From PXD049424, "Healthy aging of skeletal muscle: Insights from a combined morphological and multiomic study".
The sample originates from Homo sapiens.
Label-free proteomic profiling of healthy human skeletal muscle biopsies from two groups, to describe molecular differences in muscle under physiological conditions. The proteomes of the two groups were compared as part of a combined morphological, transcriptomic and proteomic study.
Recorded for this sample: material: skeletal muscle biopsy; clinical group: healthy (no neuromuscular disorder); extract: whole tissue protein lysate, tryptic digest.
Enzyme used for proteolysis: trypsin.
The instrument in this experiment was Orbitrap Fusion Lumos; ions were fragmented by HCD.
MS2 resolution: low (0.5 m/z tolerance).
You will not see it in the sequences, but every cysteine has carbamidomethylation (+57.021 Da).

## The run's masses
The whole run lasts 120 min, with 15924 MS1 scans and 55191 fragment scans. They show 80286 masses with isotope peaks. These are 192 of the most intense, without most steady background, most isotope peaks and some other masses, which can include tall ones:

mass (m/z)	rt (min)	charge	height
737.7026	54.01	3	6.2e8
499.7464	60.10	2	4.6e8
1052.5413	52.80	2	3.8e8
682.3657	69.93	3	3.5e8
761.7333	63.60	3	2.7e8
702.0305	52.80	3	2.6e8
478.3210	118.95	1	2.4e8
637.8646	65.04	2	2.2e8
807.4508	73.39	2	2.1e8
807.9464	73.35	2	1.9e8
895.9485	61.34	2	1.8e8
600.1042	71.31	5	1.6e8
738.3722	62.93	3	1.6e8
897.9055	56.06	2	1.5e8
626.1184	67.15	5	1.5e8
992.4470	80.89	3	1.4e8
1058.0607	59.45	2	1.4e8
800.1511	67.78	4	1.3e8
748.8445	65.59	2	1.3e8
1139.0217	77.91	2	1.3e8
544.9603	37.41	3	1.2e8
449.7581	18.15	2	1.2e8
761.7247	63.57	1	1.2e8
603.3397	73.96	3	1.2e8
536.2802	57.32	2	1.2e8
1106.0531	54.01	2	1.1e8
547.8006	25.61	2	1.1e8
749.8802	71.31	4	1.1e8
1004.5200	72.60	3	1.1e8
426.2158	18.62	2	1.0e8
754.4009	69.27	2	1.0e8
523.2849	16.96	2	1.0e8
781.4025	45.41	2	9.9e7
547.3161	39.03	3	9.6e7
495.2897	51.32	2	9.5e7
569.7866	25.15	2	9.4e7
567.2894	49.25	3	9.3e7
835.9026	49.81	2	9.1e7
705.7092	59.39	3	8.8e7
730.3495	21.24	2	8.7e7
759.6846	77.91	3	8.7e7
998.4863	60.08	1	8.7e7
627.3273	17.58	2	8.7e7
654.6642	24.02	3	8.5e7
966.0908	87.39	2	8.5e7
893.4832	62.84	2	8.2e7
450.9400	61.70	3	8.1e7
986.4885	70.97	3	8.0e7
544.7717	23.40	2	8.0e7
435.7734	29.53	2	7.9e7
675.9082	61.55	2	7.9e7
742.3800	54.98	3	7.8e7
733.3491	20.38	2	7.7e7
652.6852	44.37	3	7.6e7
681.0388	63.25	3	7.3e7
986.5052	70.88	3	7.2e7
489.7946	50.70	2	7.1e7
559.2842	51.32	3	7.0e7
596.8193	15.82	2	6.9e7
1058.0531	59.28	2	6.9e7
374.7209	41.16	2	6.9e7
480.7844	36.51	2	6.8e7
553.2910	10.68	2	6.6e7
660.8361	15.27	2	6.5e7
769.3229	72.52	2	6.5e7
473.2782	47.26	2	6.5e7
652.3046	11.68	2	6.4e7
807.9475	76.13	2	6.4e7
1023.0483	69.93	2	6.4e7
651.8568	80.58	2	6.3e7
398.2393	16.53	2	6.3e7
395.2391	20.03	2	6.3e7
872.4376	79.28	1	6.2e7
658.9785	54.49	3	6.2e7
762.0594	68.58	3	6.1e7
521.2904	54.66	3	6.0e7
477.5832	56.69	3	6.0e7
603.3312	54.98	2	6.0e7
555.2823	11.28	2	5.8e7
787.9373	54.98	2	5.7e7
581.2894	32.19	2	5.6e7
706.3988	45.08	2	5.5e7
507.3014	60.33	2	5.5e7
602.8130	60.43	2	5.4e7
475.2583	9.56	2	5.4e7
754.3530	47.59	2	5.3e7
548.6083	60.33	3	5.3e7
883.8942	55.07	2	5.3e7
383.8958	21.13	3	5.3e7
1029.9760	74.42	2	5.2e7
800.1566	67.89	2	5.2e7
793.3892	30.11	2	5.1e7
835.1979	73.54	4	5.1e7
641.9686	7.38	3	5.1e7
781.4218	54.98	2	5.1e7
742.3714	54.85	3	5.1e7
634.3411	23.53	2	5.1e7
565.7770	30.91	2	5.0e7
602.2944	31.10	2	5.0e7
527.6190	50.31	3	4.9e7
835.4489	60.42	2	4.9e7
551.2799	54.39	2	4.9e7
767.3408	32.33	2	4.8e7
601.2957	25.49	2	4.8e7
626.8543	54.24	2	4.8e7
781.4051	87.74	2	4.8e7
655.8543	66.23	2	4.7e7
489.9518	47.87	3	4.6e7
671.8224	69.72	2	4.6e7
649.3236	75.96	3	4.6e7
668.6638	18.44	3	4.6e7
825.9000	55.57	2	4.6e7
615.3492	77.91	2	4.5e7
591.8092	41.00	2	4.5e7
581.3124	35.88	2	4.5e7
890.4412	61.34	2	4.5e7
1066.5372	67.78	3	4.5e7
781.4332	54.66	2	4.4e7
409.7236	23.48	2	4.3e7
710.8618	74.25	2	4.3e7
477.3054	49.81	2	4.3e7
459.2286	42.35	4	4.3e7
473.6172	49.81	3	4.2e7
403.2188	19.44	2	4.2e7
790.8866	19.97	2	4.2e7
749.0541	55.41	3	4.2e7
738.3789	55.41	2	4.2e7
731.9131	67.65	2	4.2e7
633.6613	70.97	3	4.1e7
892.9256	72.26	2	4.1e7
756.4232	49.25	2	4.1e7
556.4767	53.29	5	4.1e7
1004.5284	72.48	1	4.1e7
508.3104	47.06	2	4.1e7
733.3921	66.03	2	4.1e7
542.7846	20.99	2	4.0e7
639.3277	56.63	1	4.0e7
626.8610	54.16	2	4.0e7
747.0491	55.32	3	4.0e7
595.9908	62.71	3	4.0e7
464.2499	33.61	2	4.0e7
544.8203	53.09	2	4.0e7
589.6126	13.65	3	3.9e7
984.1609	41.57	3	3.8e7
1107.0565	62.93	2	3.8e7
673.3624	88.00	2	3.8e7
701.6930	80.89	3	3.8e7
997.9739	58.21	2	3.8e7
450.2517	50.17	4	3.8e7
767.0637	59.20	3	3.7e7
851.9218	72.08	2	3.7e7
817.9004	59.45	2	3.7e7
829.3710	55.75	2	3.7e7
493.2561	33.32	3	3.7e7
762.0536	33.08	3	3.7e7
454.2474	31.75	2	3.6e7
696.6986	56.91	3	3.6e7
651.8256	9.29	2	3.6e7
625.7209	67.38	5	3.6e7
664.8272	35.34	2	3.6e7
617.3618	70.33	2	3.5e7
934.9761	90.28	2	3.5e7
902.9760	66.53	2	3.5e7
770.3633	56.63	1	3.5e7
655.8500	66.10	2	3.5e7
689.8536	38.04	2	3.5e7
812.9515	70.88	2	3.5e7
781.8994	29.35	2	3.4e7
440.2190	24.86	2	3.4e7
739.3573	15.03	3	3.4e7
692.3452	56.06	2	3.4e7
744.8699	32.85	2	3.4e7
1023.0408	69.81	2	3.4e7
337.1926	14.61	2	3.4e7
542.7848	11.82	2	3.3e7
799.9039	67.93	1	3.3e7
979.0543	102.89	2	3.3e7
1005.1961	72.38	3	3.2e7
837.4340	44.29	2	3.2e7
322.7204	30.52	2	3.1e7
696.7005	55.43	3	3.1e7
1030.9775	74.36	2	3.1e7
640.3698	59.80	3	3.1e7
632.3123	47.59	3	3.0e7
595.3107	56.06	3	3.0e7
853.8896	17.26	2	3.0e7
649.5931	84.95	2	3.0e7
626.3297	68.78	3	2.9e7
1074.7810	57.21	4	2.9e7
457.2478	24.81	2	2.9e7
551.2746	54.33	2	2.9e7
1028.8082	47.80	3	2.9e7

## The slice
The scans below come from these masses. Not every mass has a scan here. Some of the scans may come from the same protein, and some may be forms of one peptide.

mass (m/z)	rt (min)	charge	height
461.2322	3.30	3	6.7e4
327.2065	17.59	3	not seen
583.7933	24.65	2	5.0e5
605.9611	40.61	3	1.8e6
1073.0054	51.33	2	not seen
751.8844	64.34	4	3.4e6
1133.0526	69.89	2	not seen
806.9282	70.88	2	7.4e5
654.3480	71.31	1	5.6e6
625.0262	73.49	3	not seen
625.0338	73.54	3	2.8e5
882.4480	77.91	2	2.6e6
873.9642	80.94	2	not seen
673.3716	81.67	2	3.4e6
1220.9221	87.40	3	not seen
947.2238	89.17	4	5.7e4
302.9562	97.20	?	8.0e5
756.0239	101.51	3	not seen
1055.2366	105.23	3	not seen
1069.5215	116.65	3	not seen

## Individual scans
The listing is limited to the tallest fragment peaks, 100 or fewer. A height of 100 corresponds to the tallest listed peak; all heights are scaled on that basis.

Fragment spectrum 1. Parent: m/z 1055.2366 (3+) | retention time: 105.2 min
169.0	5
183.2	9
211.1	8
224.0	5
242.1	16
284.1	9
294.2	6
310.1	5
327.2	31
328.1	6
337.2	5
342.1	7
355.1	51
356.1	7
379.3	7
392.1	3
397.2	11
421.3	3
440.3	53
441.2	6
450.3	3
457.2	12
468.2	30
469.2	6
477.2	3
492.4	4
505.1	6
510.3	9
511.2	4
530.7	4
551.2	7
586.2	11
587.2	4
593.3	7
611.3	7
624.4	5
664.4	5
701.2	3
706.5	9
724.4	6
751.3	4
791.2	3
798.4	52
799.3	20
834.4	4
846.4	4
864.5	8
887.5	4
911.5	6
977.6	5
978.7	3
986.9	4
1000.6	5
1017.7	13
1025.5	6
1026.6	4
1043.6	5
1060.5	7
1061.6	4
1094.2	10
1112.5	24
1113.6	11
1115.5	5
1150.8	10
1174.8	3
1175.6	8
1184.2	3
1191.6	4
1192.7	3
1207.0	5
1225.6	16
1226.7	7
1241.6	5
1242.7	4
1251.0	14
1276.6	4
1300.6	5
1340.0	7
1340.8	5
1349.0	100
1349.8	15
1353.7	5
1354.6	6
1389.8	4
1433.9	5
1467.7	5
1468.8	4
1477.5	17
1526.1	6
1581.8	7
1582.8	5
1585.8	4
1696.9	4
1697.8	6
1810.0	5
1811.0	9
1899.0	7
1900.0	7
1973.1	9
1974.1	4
Identified fragments: a2 = 183.2, b2 = 211.1, y2 = 294.2, a4 = 327.2, b4-H2O = 337.2, b4 = 355.1, b4 M+1 = 356.1, a5 or y3-NH3 = 440.3, b5-H2O = 450.3, y3 = 457.2, b5 = 468.2, b5 M+1 = 469.2, y4 = 586.2, y4 M+1 = 587.2, b7 = 664.4, y5 = 701.2, b8 = 751.3, y6 = 798.4, y6 M+1 = 799.3, b9-H2O = 846.4, b9 = 864.5, y7 = 911.5, b10 = 977.6, b10 M+1 = 978.7, y16++ = 986.9, b19-H2O++ or y27+++ = 1017.7, y8 = 1025.5, y17++ = 1043.6, y18++ = 1094.2, y9 = 1112.5, y9 M+1 = 1113.6, y19++ = 1150.8, b12 = 1191.6, b12 M+1 = 1192.7, y10 = 1225.6, y10 M+1 = 1226.7, y21-H2O++ = 1241.6, y21++ = 1251.0, y23++ = 1349.0, y11 = 1353.7, y25++ = 1433.9, y12 = 1467.7, y12 M+1 = 1468.8, y26++ = 1477.5, y13 = 1581.8, y15 = 1810.0, b17 = 1811.0, y16 = 1973.1, y16 M+1 = 1974.1
Candidate sequences:
1. LPSGLPVSLLTLYLDNNKISNIPDEYFK - confident, 99%

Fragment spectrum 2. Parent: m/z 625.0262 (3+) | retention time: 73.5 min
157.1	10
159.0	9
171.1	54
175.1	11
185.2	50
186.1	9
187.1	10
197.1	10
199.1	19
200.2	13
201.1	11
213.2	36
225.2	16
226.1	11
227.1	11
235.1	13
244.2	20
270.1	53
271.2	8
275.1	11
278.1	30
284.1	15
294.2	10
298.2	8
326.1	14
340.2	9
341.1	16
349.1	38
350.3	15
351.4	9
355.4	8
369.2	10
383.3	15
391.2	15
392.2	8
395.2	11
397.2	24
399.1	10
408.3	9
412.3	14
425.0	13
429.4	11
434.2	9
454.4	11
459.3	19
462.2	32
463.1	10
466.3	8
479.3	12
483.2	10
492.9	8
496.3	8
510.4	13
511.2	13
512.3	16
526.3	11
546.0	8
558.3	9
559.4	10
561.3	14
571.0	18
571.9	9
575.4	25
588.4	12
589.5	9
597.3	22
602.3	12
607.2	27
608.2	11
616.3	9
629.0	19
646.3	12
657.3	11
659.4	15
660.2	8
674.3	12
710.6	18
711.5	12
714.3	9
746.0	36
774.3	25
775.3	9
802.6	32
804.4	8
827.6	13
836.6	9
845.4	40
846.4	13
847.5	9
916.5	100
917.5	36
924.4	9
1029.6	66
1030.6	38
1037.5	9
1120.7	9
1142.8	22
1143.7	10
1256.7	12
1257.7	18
Identified fragments: b2 = 171.1, b3 = 270.1, y2 = 275.1, b4 = 383.3, b5 = 454.4, y4 = 459.3, b9++ = 479.3, y5 = 588.4, y12++ = 629.0, y6 = 659.4, y13++ = 710.6, b7-NH3 = 714.3, y14++ = 746.0, y7 = 774.3, y7 M+1 = 775.3, y15++ = 802.6, y8 = 845.4, y8 M+1 = 846.4, y9 = 916.5, y9 M+1 = 917.5, y10 = 1029.6, y10 M+1 = 1030.6, y12 = 1256.7
Candidate sequences:
1. GLVIAYNLLAADAELAKK - fairly confident, 90%

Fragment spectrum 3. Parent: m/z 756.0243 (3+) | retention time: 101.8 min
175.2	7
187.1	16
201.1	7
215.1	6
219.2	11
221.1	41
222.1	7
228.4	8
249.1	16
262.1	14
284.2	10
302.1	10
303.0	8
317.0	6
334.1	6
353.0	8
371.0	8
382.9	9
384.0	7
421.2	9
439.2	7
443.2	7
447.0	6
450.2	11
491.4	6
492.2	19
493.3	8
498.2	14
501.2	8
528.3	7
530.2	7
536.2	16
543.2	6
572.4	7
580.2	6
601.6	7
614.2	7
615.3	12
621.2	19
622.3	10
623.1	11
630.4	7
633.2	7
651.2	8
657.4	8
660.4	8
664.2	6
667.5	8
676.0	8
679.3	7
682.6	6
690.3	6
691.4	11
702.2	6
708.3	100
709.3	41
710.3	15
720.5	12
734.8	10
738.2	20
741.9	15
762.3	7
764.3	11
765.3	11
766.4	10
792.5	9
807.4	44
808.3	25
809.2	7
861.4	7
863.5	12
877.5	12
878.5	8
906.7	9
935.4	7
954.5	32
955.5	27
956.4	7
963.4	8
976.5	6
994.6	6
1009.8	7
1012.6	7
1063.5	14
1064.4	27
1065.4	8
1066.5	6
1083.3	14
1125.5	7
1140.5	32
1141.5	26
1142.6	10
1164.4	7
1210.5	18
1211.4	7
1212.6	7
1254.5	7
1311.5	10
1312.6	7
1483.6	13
Identified fragments: y1 = 175.2, a2 = 221.1, b2 = 249.1, y2 = 262.1, y4 = 492.2, y4 M+1 = 493.3, y5 = 621.2, y5 M+1 = 622.3, b6-H2O = 679.3, y6-H2O = 690.3, y6 = 708.3, y6 M+1 = 709.3, y7 = 807.4, y7 M+1 = 808.3, b8-H2O = 863.5, y8 = 954.5, b9 = 1012.6, b10 = 1125.5, y10 = 1140.5, y10 M+1 = 1141.5, b12 = 1311.5, b12 M+1 = 1312.6
Candidate sequences:
1. TFPGFFSPMLGEFVSETESR selected as M+1 - fairly confident, 90%

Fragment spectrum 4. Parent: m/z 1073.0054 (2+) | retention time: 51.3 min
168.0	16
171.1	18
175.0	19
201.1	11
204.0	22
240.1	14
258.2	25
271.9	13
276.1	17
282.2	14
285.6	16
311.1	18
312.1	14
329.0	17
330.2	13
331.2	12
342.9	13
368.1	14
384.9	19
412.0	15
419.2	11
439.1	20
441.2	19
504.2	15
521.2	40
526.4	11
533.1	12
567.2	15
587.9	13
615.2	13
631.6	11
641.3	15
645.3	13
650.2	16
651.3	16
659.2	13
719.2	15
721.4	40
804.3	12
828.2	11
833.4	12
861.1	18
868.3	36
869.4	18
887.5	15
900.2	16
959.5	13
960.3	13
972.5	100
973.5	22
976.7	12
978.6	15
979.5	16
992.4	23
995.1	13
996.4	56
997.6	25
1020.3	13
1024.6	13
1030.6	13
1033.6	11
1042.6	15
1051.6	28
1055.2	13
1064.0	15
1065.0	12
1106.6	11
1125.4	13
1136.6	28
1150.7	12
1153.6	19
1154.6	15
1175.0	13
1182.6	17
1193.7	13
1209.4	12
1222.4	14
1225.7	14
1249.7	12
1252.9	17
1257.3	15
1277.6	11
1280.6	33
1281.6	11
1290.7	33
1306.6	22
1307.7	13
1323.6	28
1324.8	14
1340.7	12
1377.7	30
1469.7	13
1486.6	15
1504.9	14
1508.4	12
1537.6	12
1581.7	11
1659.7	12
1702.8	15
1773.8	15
Identified fragments: b2 = 171.1, b3-H2O = 240.1, b3 = 258.2, y2 = 276.1, b4-H2O = 311.1, b4 = 329.0, b5-H2O = 368.1, y5-NH3 = 504.2, y5 = 521.2, b8-H2O = 641.3, y6 = 650.2, b8 = 659.2, y7 = 721.4, b9-H2O = 804.3, y8 = 868.3, y8 M+1 = 869.4, b11 = 992.4, y9 = 996.4, y9 M+1 = 997.6, parent-H2O++ = 1064.0, y10 = 1153.6, y10 M+1 = 1154.6, b13 = 1277.6, y12-NH3 = 1306.6, y12-NH3 M+1 = 1307.7, y12 = 1323.6, y12 M+1 = 1324.8, y13-NH3 = 1469.7, y13 = 1486.6, y15 = 1702.8
Candidate sequences:
1. LGSAGGTDYGLR(cit)QFAEGSTEK - fairly confident, 90%

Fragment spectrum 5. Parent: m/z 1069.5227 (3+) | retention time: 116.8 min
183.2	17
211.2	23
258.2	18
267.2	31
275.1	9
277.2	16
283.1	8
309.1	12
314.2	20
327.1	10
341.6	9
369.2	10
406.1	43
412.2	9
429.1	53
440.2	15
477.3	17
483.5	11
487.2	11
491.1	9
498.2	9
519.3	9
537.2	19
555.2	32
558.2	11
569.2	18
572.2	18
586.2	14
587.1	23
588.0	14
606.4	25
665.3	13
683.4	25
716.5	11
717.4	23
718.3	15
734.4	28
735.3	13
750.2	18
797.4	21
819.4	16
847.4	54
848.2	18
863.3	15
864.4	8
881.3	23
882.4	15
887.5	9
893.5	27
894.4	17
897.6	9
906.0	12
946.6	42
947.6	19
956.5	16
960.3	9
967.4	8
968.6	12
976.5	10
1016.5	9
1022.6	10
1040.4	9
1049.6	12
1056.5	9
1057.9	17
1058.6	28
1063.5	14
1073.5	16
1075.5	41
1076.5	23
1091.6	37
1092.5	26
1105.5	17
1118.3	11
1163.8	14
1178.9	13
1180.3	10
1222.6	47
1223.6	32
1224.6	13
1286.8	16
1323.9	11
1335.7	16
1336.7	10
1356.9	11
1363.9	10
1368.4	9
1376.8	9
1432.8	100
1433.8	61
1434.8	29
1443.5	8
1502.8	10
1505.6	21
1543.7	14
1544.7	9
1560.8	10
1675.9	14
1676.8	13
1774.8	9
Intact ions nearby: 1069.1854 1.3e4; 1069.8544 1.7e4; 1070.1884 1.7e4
Identified fragments: y2-NH3 = 258.2, a2 = 267.2, y2 = 275.1, b2-H2O = 277.2, y3 = 406.1, y4 = 477.3, y5 = 606.4, y6 = 734.4, y6 M+1 = 735.3, y7 = 847.4, y7 M+1 = 848.2, b8-H2O = 863.3, b8-H2O M+1 = 864.4, b8 = 881.3, b8 M+1 = 882.4, b17++ = 887.5, y8 = 946.6, y8 M+1 = 947.6, b9-H2O = 960.3, b10-H2O = 1073.5, y9 = 1075.5, y9 M+1 = 1076.5, b10 = 1091.6, b10 M+1 = 1092.5, b22++ = 1180.3, y10 = 1222.6, y10 M+1 = 1223.6, y11 = 1335.7, y11 M+1 = 1336.7, y12 = 1432.8, y12 M+1 = 1433.8, y13 = 1560.8, y14 = 1675.9, y14 M+1 = 1676.8
Candidate sequences:
1. MYPTDDSAPLPAGTLDQPLFEVIQEAMQK selected as M+1 - fairly confident, 90%

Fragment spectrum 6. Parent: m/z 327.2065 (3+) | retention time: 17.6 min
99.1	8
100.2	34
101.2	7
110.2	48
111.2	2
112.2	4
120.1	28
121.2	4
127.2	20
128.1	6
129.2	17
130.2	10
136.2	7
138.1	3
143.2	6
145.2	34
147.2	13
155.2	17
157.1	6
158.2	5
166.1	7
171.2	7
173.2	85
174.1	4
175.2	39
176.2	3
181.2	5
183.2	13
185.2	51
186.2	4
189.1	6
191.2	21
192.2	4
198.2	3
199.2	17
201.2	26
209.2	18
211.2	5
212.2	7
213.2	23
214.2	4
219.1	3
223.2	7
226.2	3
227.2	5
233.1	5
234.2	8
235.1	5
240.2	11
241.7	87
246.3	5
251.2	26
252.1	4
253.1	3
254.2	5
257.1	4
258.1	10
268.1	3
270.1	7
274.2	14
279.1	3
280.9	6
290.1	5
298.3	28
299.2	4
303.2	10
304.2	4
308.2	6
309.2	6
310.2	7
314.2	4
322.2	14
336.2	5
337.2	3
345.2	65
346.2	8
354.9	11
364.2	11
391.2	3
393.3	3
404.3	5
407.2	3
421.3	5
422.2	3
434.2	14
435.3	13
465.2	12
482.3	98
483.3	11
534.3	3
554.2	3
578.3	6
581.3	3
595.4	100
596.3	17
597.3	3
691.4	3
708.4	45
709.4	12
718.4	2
Identified fragments: imm H = 110.2, a2 = 145.2, b2-H2O = 155.2, b2 = 173.2, y1 = 175.2, y5+++ = 199.2, y4++ = 241.7, b3-H2O = 254.2, y2 = 274.2, y5++ = 298.3, y3 = 345.2, y6++ = 354.9, y4-NH3 = 465.2, y4 = 482.3, y4 M+1 = 483.3, y5 = 595.4, y5 M+1 = 596.3, y6 = 708.4, y6 M+1 = 709.4
Candidate sequences:
1. ATVILHAVR - confident, 99%

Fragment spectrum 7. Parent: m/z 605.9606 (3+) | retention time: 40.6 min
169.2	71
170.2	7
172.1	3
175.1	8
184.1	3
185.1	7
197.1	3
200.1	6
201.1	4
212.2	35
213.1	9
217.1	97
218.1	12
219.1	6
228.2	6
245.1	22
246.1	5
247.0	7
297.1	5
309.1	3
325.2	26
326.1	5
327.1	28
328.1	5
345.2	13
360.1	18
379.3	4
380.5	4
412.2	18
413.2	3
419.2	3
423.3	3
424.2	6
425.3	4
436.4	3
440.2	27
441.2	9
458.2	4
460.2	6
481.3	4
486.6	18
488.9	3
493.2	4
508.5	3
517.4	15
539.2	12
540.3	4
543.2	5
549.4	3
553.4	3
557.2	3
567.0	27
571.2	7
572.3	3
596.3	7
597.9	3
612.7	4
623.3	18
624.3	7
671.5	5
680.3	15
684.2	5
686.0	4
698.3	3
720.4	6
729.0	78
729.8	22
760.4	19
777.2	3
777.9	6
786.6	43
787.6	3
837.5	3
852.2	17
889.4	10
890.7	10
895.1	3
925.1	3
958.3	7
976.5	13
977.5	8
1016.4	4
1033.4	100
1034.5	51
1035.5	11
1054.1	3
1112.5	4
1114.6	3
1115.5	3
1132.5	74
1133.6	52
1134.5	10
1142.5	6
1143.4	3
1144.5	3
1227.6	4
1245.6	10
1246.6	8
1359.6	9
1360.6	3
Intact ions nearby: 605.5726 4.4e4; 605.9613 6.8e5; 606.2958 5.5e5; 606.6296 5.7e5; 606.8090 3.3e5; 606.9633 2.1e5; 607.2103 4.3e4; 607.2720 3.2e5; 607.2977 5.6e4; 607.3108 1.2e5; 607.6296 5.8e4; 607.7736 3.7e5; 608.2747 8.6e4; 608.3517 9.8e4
Identified fragments: y1 = 175.1, a2 = 217.1, b2 = 245.1, y3-H2O = 327.1, y3 = 345.2, b3 = 360.1, b8-H2O++ or b8-NH3++ = 412.2, b4-NH3 = 440.2, b4-NH3 M+1 = 441.2, y4 = 460.2, y8++ = 488.9, y9++ = 517.4, y10++ = 567.0, b5 = 571.2, b5 M+1 = 572.3, y5 = 623.3, y5 M+1 = 624.3, y12++ = 680.3, b6 = 684.2, y13++ = 729.0, y6 = 760.4, y14++ = 786.6, y15++ = 852.2, y7 = 889.4, y8 = 976.5, y8 M+1 = 977.5, y9 = 1033.4, y9 M+1 = 1034.5, y10 = 1132.5, y10 M+1 = 1133.6, y11-H2O = 1227.6, y11 = 1245.6, y11 M+1 = 1246.6, y12 = 1359.6, y12 M+1 = 1360.6
Candidate sequences:
1. IMDPNIVGSEHYDVAR - confident, 99%

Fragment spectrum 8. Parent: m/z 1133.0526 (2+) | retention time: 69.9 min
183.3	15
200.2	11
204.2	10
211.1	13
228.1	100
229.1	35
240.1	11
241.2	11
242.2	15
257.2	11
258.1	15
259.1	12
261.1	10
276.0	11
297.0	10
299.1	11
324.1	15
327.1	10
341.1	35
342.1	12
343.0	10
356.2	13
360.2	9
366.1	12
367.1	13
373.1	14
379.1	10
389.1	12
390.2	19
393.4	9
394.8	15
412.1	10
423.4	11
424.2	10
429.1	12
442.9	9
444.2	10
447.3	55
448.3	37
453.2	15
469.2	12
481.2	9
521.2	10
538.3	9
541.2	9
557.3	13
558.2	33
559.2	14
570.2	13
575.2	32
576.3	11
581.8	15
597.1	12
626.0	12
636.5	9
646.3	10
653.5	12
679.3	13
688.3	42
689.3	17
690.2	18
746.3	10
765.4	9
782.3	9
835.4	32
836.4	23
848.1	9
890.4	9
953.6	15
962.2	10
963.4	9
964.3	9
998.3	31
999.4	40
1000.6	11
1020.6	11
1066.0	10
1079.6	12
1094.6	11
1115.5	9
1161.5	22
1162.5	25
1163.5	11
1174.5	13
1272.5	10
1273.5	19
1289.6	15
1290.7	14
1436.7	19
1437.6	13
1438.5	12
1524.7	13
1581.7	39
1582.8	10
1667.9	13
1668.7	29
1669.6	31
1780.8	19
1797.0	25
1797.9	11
Identified fragments: a2 = 200.2, b2-NH3 = 211.1, b2 = 228.1, y2 = 276.0, b3-NH3 = 324.1, b3 = 341.1, y3 = 390.2, y4 = 447.3, b4 = 469.2, y5-H2O = 557.3, y5-NH3 = 558.2, y5-NH3 M+1 = 559.2, y5 = 575.2, y5 M+1 = 576.3, y6 = 688.3, y6 M+1 = 689.3, y7 = 835.4, y8 = 998.3, y9 = 1161.5, y10-H2O = 1272.5, y11 = 1437.6, y11 M+1 = 1438.5, y12 = 1524.7, y13 = 1581.7, y13 M+1 = 1582.8, y14 = 1668.7, y14 M+1 = 1669.6
Candidate sequences:
1. LNLQQSGSFQ(deam)YYFLQGNEK - doubtful, 30%
2. LNLQQSGSFQYYFLQ(deam)GNEK - doubtful, 30%
3. LNLQQSGSFQYYFLQGNEK selected as M+1 - doubtful, 15%

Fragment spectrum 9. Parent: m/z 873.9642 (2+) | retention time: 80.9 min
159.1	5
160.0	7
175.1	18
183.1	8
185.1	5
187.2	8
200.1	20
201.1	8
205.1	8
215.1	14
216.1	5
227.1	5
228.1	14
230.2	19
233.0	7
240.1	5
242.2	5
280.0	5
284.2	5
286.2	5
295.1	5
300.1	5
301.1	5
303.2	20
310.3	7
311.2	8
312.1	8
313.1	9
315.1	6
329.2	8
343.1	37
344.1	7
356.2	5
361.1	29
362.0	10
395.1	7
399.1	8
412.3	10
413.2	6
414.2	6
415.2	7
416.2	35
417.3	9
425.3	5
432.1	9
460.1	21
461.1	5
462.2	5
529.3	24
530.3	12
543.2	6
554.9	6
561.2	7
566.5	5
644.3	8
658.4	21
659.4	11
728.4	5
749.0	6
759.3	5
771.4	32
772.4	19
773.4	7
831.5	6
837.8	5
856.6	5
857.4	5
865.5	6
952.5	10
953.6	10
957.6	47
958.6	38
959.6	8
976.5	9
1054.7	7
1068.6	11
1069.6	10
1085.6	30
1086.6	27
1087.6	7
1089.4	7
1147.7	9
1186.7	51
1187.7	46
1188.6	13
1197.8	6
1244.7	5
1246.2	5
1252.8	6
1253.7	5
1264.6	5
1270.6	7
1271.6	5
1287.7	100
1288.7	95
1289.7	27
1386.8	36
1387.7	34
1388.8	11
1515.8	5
Identified fragments: imm W = 159.1, y1 = 175.1, a2 = 205.1, b2-H2O = 215.1, b2 = 233.0, y2-NH3 = 286.2, y2 = 303.2, b3-H2O = 343.1, b3 = 361.1, b3 M+1 = 362.0, y3-NH3 = 399.1, y3 = 416.2, y3 M+1 = 417.3, a4 = 432.1, b4 = 460.1, b4 M+1 = 461.1, y4 = 529.3, b5 = 561.2, b6-H2O = 644.3, y5 = 658.4, y5 M+1 = 659.4, y6 = 771.4, y6 M+1 = 772.4, y7 = 957.6, b8 = 976.5, y8-NH3 = 1068.6, y8 = 1085.6, b9 = 1089.4, y9 = 1186.7, y9 M+1 = 1187.7, y10-NH3 = 1270.6, y10-NH3 M+1 = 1271.6, y10 = 1287.7, y10 M+1 = 1288.7, y11 = 1386.8, y11 M+1 = 1387.7
Candidate sequences:
1. MTQVTTQWLEILQR - confident, 99%

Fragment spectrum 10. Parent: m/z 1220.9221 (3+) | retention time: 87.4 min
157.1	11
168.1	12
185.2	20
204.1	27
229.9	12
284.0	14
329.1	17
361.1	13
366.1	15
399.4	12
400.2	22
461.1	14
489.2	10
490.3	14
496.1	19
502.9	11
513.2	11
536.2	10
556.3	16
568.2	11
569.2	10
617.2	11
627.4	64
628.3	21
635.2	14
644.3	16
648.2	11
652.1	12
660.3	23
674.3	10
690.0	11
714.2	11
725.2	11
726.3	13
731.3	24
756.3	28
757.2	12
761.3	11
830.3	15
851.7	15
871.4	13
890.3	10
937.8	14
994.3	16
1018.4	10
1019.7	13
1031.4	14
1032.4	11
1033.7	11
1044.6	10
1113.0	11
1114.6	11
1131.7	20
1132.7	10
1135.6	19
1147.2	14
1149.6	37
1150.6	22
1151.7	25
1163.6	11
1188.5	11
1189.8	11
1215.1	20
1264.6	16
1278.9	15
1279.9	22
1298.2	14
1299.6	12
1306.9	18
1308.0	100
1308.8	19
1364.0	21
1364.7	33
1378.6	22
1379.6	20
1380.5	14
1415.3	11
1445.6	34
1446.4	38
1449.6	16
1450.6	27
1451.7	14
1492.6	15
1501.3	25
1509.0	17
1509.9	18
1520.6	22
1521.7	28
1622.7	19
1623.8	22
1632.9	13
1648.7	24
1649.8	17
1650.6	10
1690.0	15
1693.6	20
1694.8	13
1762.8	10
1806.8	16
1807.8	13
Identified fragments: a2 = 157.1, b2 = 185.2, y4 = 400.2, b5 = 513.2, y5 = 556.3, y6 = 627.4, y6 M+1 = 628.3, b6 = 644.3, y12++ = 690.0, y8 = 871.4, y9 = 1018.4, b9-NH3 = 1031.4, b9-NH3 M+1 = 1032.4, y10 = 1149.6, y10 M+1 = 1150.6, parent-H2O+++ = 1215.1, y11 = 1264.6, y24++ = 1278.9, y12 = 1378.6, y12 M+1 = 1379.6, y27++ = 1445.6, y13 = 1449.6, y14 = 1520.6, y15 = 1648.7, y15 M+1 = 1649.8
Candidate sequences:
1. LAVDNMQYLGEGTYTATALQAANDMFEDARPGVK - fairly confident, 90%

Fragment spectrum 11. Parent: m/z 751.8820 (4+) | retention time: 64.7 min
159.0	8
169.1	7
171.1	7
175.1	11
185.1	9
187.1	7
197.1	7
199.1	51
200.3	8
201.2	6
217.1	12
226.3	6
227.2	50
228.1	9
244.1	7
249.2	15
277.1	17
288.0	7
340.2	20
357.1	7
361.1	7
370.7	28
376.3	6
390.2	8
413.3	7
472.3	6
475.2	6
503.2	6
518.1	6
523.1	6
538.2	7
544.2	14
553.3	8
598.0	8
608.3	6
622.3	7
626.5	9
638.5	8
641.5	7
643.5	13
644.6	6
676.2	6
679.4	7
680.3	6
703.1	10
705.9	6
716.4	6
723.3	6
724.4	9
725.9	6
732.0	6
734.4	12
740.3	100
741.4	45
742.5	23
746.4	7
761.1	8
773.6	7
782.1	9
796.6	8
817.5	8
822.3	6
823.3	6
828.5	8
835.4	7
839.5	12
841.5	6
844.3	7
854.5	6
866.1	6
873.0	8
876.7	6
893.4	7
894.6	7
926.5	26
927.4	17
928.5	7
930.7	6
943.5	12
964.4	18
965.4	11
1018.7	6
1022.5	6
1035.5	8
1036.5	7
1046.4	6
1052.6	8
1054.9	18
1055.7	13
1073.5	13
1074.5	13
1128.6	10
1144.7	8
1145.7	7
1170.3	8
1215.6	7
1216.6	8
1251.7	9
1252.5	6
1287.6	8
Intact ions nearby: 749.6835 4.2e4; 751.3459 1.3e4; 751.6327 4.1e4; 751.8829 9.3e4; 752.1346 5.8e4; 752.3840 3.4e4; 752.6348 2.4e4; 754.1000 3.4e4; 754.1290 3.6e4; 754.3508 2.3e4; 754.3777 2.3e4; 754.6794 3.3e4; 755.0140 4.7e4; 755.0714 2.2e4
Identified fragments: y1 = 175.1, a2 = 199.1, b2 = 227.2, b3 = 340.2, y6++ = 370.7, y3 = 413.3, b4 = 503.2, y4 = 544.2, y11++ = 608.3, y6-NH3 = 723.3, y6 = 740.3, y6 M+1 = 741.4, y7 = 839.5, y8 = 926.5, y8 M+1 = 927.4, y26+++ = 964.4, y20++ = 1054.9, y9 = 1073.5, y10 = 1144.7, y10 M+1 = 1145.7, y11 = 1215.6, b24-NH3++ or b24-H2O++ = 1287.6
Candidate sequences:
1. IILYYTEPGSHVSQEAAAFSVPVMTHR selected as M+1 - leaning, 80%

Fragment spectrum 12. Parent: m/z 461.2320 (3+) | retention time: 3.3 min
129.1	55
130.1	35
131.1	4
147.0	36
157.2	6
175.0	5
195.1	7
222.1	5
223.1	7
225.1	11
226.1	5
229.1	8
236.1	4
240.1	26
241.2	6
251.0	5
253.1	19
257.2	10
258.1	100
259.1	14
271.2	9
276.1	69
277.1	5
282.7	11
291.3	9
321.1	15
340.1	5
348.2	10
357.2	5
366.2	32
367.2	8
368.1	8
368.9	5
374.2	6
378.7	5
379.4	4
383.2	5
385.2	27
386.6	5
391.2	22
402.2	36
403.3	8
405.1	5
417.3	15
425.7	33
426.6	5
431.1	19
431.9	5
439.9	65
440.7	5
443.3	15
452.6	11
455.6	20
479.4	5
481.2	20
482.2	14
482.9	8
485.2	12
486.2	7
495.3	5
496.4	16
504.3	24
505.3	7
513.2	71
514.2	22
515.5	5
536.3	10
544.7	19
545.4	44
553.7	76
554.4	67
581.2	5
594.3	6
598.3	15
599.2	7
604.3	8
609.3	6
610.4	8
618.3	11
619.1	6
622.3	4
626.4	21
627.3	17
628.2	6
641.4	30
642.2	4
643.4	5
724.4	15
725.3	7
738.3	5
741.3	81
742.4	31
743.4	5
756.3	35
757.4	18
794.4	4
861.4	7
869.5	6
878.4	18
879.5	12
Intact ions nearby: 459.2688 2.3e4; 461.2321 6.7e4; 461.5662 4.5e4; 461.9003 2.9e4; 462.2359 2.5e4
Identified fragments: a1 or y1-H2O = 129.1, y1 = 147.0, b4++ = 257.2, b2 = 271.2, y2 = 276.1, y5++ = 321.1, a3 = 357.2, y3-NH3 = 374.2, y6++ = 378.7, b3 = 385.2, y3 = 391.2, b7++ = 439.9, a4 = 485.2, b8++ = 496.4, y4 = 504.3, y4 M+1 = 505.3, b4 = 513.2, b4 M+1 = 514.2, b9-H2O++ = 544.7, b9++ = 553.7, b10++ = 618.3, b5 = 626.4, y5 = 641.4, y5 M+1 = 642.2, b6 = 741.3, b6 M+1 = 742.4, y6 = 756.3, y6 M+1 = 757.4, y7 = 869.5, b7 = 878.4, b7 M+1 = 879.5
Candidate sequences:
1. RNNQIDHIDEK - confident, 99%

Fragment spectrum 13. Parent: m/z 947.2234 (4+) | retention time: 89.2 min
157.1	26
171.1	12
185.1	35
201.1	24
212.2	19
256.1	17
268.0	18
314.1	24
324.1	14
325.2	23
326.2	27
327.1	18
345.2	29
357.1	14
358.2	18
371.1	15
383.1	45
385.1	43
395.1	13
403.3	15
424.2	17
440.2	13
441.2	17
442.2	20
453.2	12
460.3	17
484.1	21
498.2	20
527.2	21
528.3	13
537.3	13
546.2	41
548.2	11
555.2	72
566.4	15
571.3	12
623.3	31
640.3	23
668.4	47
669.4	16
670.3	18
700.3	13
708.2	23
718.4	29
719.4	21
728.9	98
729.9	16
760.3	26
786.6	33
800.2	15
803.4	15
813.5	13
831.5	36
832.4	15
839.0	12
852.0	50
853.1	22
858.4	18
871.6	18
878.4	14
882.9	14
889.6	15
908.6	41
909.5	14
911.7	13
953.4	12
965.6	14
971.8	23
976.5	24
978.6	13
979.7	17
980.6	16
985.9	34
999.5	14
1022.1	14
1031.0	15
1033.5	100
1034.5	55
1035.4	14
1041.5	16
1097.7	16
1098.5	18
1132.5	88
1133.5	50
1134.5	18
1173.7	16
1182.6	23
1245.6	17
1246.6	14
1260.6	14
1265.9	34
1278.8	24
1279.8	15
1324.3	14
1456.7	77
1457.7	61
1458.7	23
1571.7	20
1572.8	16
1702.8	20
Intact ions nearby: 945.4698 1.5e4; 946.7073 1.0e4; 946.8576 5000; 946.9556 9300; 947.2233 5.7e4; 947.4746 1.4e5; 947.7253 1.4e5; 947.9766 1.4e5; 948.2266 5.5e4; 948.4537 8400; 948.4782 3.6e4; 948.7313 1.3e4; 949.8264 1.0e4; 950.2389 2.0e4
Compared with scan 7, this peptide measures about 1970.00 Da heavier. The peaks in common include scan 7's y6, y8, y9, y10, y11, y13++, y14++ and y15++.
Identified fragments: y1-H2O or a2 = 157.1, b2 = 185.1, b3 = 256.1, y3 = 345.2, b4 = 385.1, y4-H2O = 442.2, y4 = 460.3, b5 = 498.2, b6 = 555.2, y5 = 623.3, b7 = 668.4, b7 M+1 = 669.4, y13++ = 728.9, y6 = 760.3, y14++ = 786.6, a8 = 803.4, b8-H2O or b16++ = 813.5, b8 = 831.5, b8 M+1 = 832.4, y15++ = 852.0, y16++ = 908.6, y8 = 976.5, b19++ or y27+++ = 985.9, b10 = 999.5, y18++ = 1031.0, y9 = 1033.5, y9 M+1 = 1034.5, b11 = 1098.5, y10 = 1132.5, y10 M+1 = 1133.5, y11 = 1245.6, y11 M+1 = 1246.6, y13 = 1456.7, y13 M+1 = 1457.7, y14 = 1571.7, y14 M+1 = 1572.8, y15 = 1702.8
Candidate sequences:
1. AIAELGIYPAVDPLDSTSR(cit)IMDPNIVGSEHYDVAR - fairly confident, 90%

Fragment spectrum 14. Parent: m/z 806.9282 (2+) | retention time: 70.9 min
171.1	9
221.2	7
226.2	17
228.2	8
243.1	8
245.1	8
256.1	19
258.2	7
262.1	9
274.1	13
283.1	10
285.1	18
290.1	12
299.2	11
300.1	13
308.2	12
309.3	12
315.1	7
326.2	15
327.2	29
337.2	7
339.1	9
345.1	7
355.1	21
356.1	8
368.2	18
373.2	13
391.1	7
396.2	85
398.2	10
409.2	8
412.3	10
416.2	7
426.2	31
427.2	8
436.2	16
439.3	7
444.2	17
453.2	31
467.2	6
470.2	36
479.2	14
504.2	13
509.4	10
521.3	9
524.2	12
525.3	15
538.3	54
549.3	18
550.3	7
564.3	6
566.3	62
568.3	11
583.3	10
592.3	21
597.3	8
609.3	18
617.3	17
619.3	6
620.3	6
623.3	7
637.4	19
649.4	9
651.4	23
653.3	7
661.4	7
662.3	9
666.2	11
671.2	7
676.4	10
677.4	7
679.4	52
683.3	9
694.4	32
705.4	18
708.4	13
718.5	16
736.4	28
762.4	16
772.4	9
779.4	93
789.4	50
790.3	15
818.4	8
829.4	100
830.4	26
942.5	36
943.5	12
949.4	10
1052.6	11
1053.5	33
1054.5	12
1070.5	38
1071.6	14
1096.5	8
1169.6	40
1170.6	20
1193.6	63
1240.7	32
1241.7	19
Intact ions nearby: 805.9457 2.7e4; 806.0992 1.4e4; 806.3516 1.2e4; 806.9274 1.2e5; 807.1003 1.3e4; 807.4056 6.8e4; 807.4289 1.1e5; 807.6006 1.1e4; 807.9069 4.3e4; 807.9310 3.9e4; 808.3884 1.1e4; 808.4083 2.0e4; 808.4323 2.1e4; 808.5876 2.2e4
Identified fragments: y2-NH3 = 245.1, b3-H2O = 256.1, y2 = 262.1, b3 = 274.1, a4 = 345.1, b4-H2O = 355.1, b4 = 373.2, y3 = 391.1, a5 = 416.2, b5-H2O = 426.2, b5 = 444.2, y4 = 504.2, b6-H2O = 525.3, y5 = 617.3, b7-H2O = 653.3, y12-H2O++ = 661.4, b7 = 671.2, y7 = 829.4, y7 M+1 = 830.4, y8 = 942.5, y8 M+1 = 943.5, y9-H2O = 1052.6, y9-NH3 = 1053.5, y9-NH3 M+1 = 1054.5, y9 = 1070.5, y9 M+1 = 1071.6, y10 = 1169.6, y10 M+1 = 1170.6, y11 = 1240.7, y11 M+1 = 1241.7
Candidate sequences:
1. EGSVAVQIPDLLEDK - confident, 99%

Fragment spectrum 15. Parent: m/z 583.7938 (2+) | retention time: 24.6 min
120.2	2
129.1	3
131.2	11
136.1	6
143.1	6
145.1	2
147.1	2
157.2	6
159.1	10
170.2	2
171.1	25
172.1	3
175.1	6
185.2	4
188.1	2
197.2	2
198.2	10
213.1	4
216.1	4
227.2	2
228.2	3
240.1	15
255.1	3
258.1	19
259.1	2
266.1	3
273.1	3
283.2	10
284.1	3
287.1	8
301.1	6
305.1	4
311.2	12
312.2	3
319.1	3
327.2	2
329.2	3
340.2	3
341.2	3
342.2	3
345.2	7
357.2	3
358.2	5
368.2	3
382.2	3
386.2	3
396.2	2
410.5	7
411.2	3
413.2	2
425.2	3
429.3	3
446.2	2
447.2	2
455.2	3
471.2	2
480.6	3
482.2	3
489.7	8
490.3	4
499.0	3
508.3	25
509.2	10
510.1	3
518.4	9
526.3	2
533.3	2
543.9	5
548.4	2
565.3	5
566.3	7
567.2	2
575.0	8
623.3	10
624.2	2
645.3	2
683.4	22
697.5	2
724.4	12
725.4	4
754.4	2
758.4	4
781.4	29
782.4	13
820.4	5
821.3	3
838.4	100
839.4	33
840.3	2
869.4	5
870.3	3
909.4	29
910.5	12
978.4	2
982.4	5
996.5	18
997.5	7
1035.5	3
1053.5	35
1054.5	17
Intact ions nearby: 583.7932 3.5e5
Against scan 4, the neutral mass is about 978.42 Da lighter. The peaks in common include scan 4's b2, b3 and b4. Shifted by that mass: that scan's y10 to 175.1 (y1 here), y12 to 345.2 (y3 here), y13 to 508.3 (y4 here), y15 to 724.4 (y6 here).
Identified fragments: imm Y = 136.1, a2 = 143.1, b2 = 171.1, y1 = 175.1, b3-H2O = 240.1, b3 = 258.1, a4 = 301.1, b4-H2O = 311.2, y3-H2O = 327.2, b4 = 329.2, y3 = 345.2, a5 = 358.2, b5-H2O = 368.2, b5 = 386.2, b6-H2O = 425.2, y4 = 508.3, y4 M+1 = 509.2, y11-H2O++ = 518.4, b7-H2O = 526.3, y5 = 623.3, y5 M+1 = 624.2, y6 = 724.4, y6 M+1 = 725.4, y7 = 781.4, y7 M+1 = 782.4, y8-H2O = 820.4, y8 = 838.4, y8 M+1 = 839.4, y9 = 909.4, y9 M+1 = 910.5, y10-H2O = 978.4, y10 = 996.5, y10 M+1 = 997.5, y11-H2O = 1035.5, y11 = 1053.5, y11 M+1 = 1054.5
Candidate sequences:
1. LGSAGGTDYGLR - confident, 99%

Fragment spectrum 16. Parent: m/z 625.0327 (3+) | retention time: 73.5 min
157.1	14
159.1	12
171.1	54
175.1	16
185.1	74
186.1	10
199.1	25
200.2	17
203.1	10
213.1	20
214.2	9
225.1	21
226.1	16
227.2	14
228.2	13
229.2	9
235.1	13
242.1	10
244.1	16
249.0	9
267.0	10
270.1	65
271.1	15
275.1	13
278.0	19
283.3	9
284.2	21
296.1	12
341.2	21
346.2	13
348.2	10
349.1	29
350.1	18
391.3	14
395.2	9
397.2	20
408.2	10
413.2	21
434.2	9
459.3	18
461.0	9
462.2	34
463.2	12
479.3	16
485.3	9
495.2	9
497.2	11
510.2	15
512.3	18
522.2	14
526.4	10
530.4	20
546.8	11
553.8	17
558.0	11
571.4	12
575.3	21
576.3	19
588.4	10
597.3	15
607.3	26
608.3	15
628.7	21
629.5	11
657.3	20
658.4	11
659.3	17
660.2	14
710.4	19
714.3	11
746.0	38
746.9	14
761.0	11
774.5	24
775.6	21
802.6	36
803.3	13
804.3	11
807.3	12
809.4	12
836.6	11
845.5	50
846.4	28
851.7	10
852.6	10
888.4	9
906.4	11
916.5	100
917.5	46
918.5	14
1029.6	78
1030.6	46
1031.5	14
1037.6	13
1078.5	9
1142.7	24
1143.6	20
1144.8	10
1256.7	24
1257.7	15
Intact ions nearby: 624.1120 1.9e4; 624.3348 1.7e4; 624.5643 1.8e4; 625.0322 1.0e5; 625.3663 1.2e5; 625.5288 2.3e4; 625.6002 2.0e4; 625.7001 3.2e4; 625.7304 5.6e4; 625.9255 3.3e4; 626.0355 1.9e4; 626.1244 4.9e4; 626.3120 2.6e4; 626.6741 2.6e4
Same precursor as scan 2 and at about the same time. Recurring here: that scan's y7, y8, y9, y10, y12, y13++, y14++ and y15++.
Identified fragments: b2 = 171.1, b3 = 270.1, y2 = 275.1, y3 = 346.2, b9++ = 479.3, y5-NH3 = 571.4, y5 = 588.4, y6 = 659.3, y13++ = 710.4, b7-NH3 = 714.3, y14++ = 746.0, y7 = 774.5, y15++ = 802.6, y8 = 845.5, y8 M+1 = 846.4, y9 = 916.5, y9 M+1 = 917.5, y10 = 1029.6, y10 M+1 = 1030.6, y11 = 1142.7, y11 M+1 = 1143.6, y12 = 1256.7, y12 M+1 = 1257.7
Candidate sequences:
1. GLVIAYNLLAADAELAKK - confident, 99%

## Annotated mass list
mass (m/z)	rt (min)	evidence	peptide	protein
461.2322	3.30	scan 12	RNNQIDHIDEK	LUM
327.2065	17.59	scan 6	ATVILHAVR	UNC45B
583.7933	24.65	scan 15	LGSAGGTDYGLR	UNC45B
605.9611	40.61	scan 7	IMDPNIVGSEHYDVAR	ATP5F1B
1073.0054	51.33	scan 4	LGSAGGTDYGLR(cit)QFAEGSTEK	UNC45B
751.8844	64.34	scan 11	IILYYTEPGSHVSQEAAAFSVPVMTHR selected as M+1 (uncertain)	COL15A1, if the peptide is right
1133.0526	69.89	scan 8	LNLQQSGSFQ(deam)YYFLQGNEK (only a guess)	AGL, if the peptide is right
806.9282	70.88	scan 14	EGSVAVQIPDLLEDK	MAP4
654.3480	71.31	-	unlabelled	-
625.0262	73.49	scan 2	GLVIAYNLLAADAELAKK	UNC45B
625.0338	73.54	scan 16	GLVIAYNLLAADAELAKK	UNC45B
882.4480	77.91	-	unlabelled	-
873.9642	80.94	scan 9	MTQVTTQWLEILQR	UNC45B
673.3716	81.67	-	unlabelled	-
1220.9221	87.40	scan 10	LAVDNMQYLGEGTYTATALQAANDMFEDARPGVK	COL28A1
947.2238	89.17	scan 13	AIAELGIYPAVDPLDSTSR(cit)IMDPNIVGSEHYDVAR	ATP5F1B
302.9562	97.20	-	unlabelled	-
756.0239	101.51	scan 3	TFPGFFSPMLGEFVSETESR selected as M+1	FGA
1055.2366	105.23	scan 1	LPSGLPVSLLTLYLDNNKISNIPDEYFK	LUM
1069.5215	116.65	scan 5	MYPTDDSAPLPAGTLDQPLFEVIQEAMQK selected as M+1	AGL

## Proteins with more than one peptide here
- Scans 1 and 12: 2 peptides of Lumican (LUM, P51884). These scans cover residues 74-84 and 199-226 of its 338 residues.
- Scans 2, 4, 6, 9, 15 and 16: 5 peptides of Protein unc-45 homolog B (UNC45B, Q8IWX7). These scans cover residues 214-222, 489-509, 842-855 and 868-885 of its 931 residues.
- Scans 7 and 13: 2 peptides of ATP synthase F(1) complex subunit beta, mitochondrial (ATP5F1B, P06576). These scans cover residues 388-422 of its 529 residues.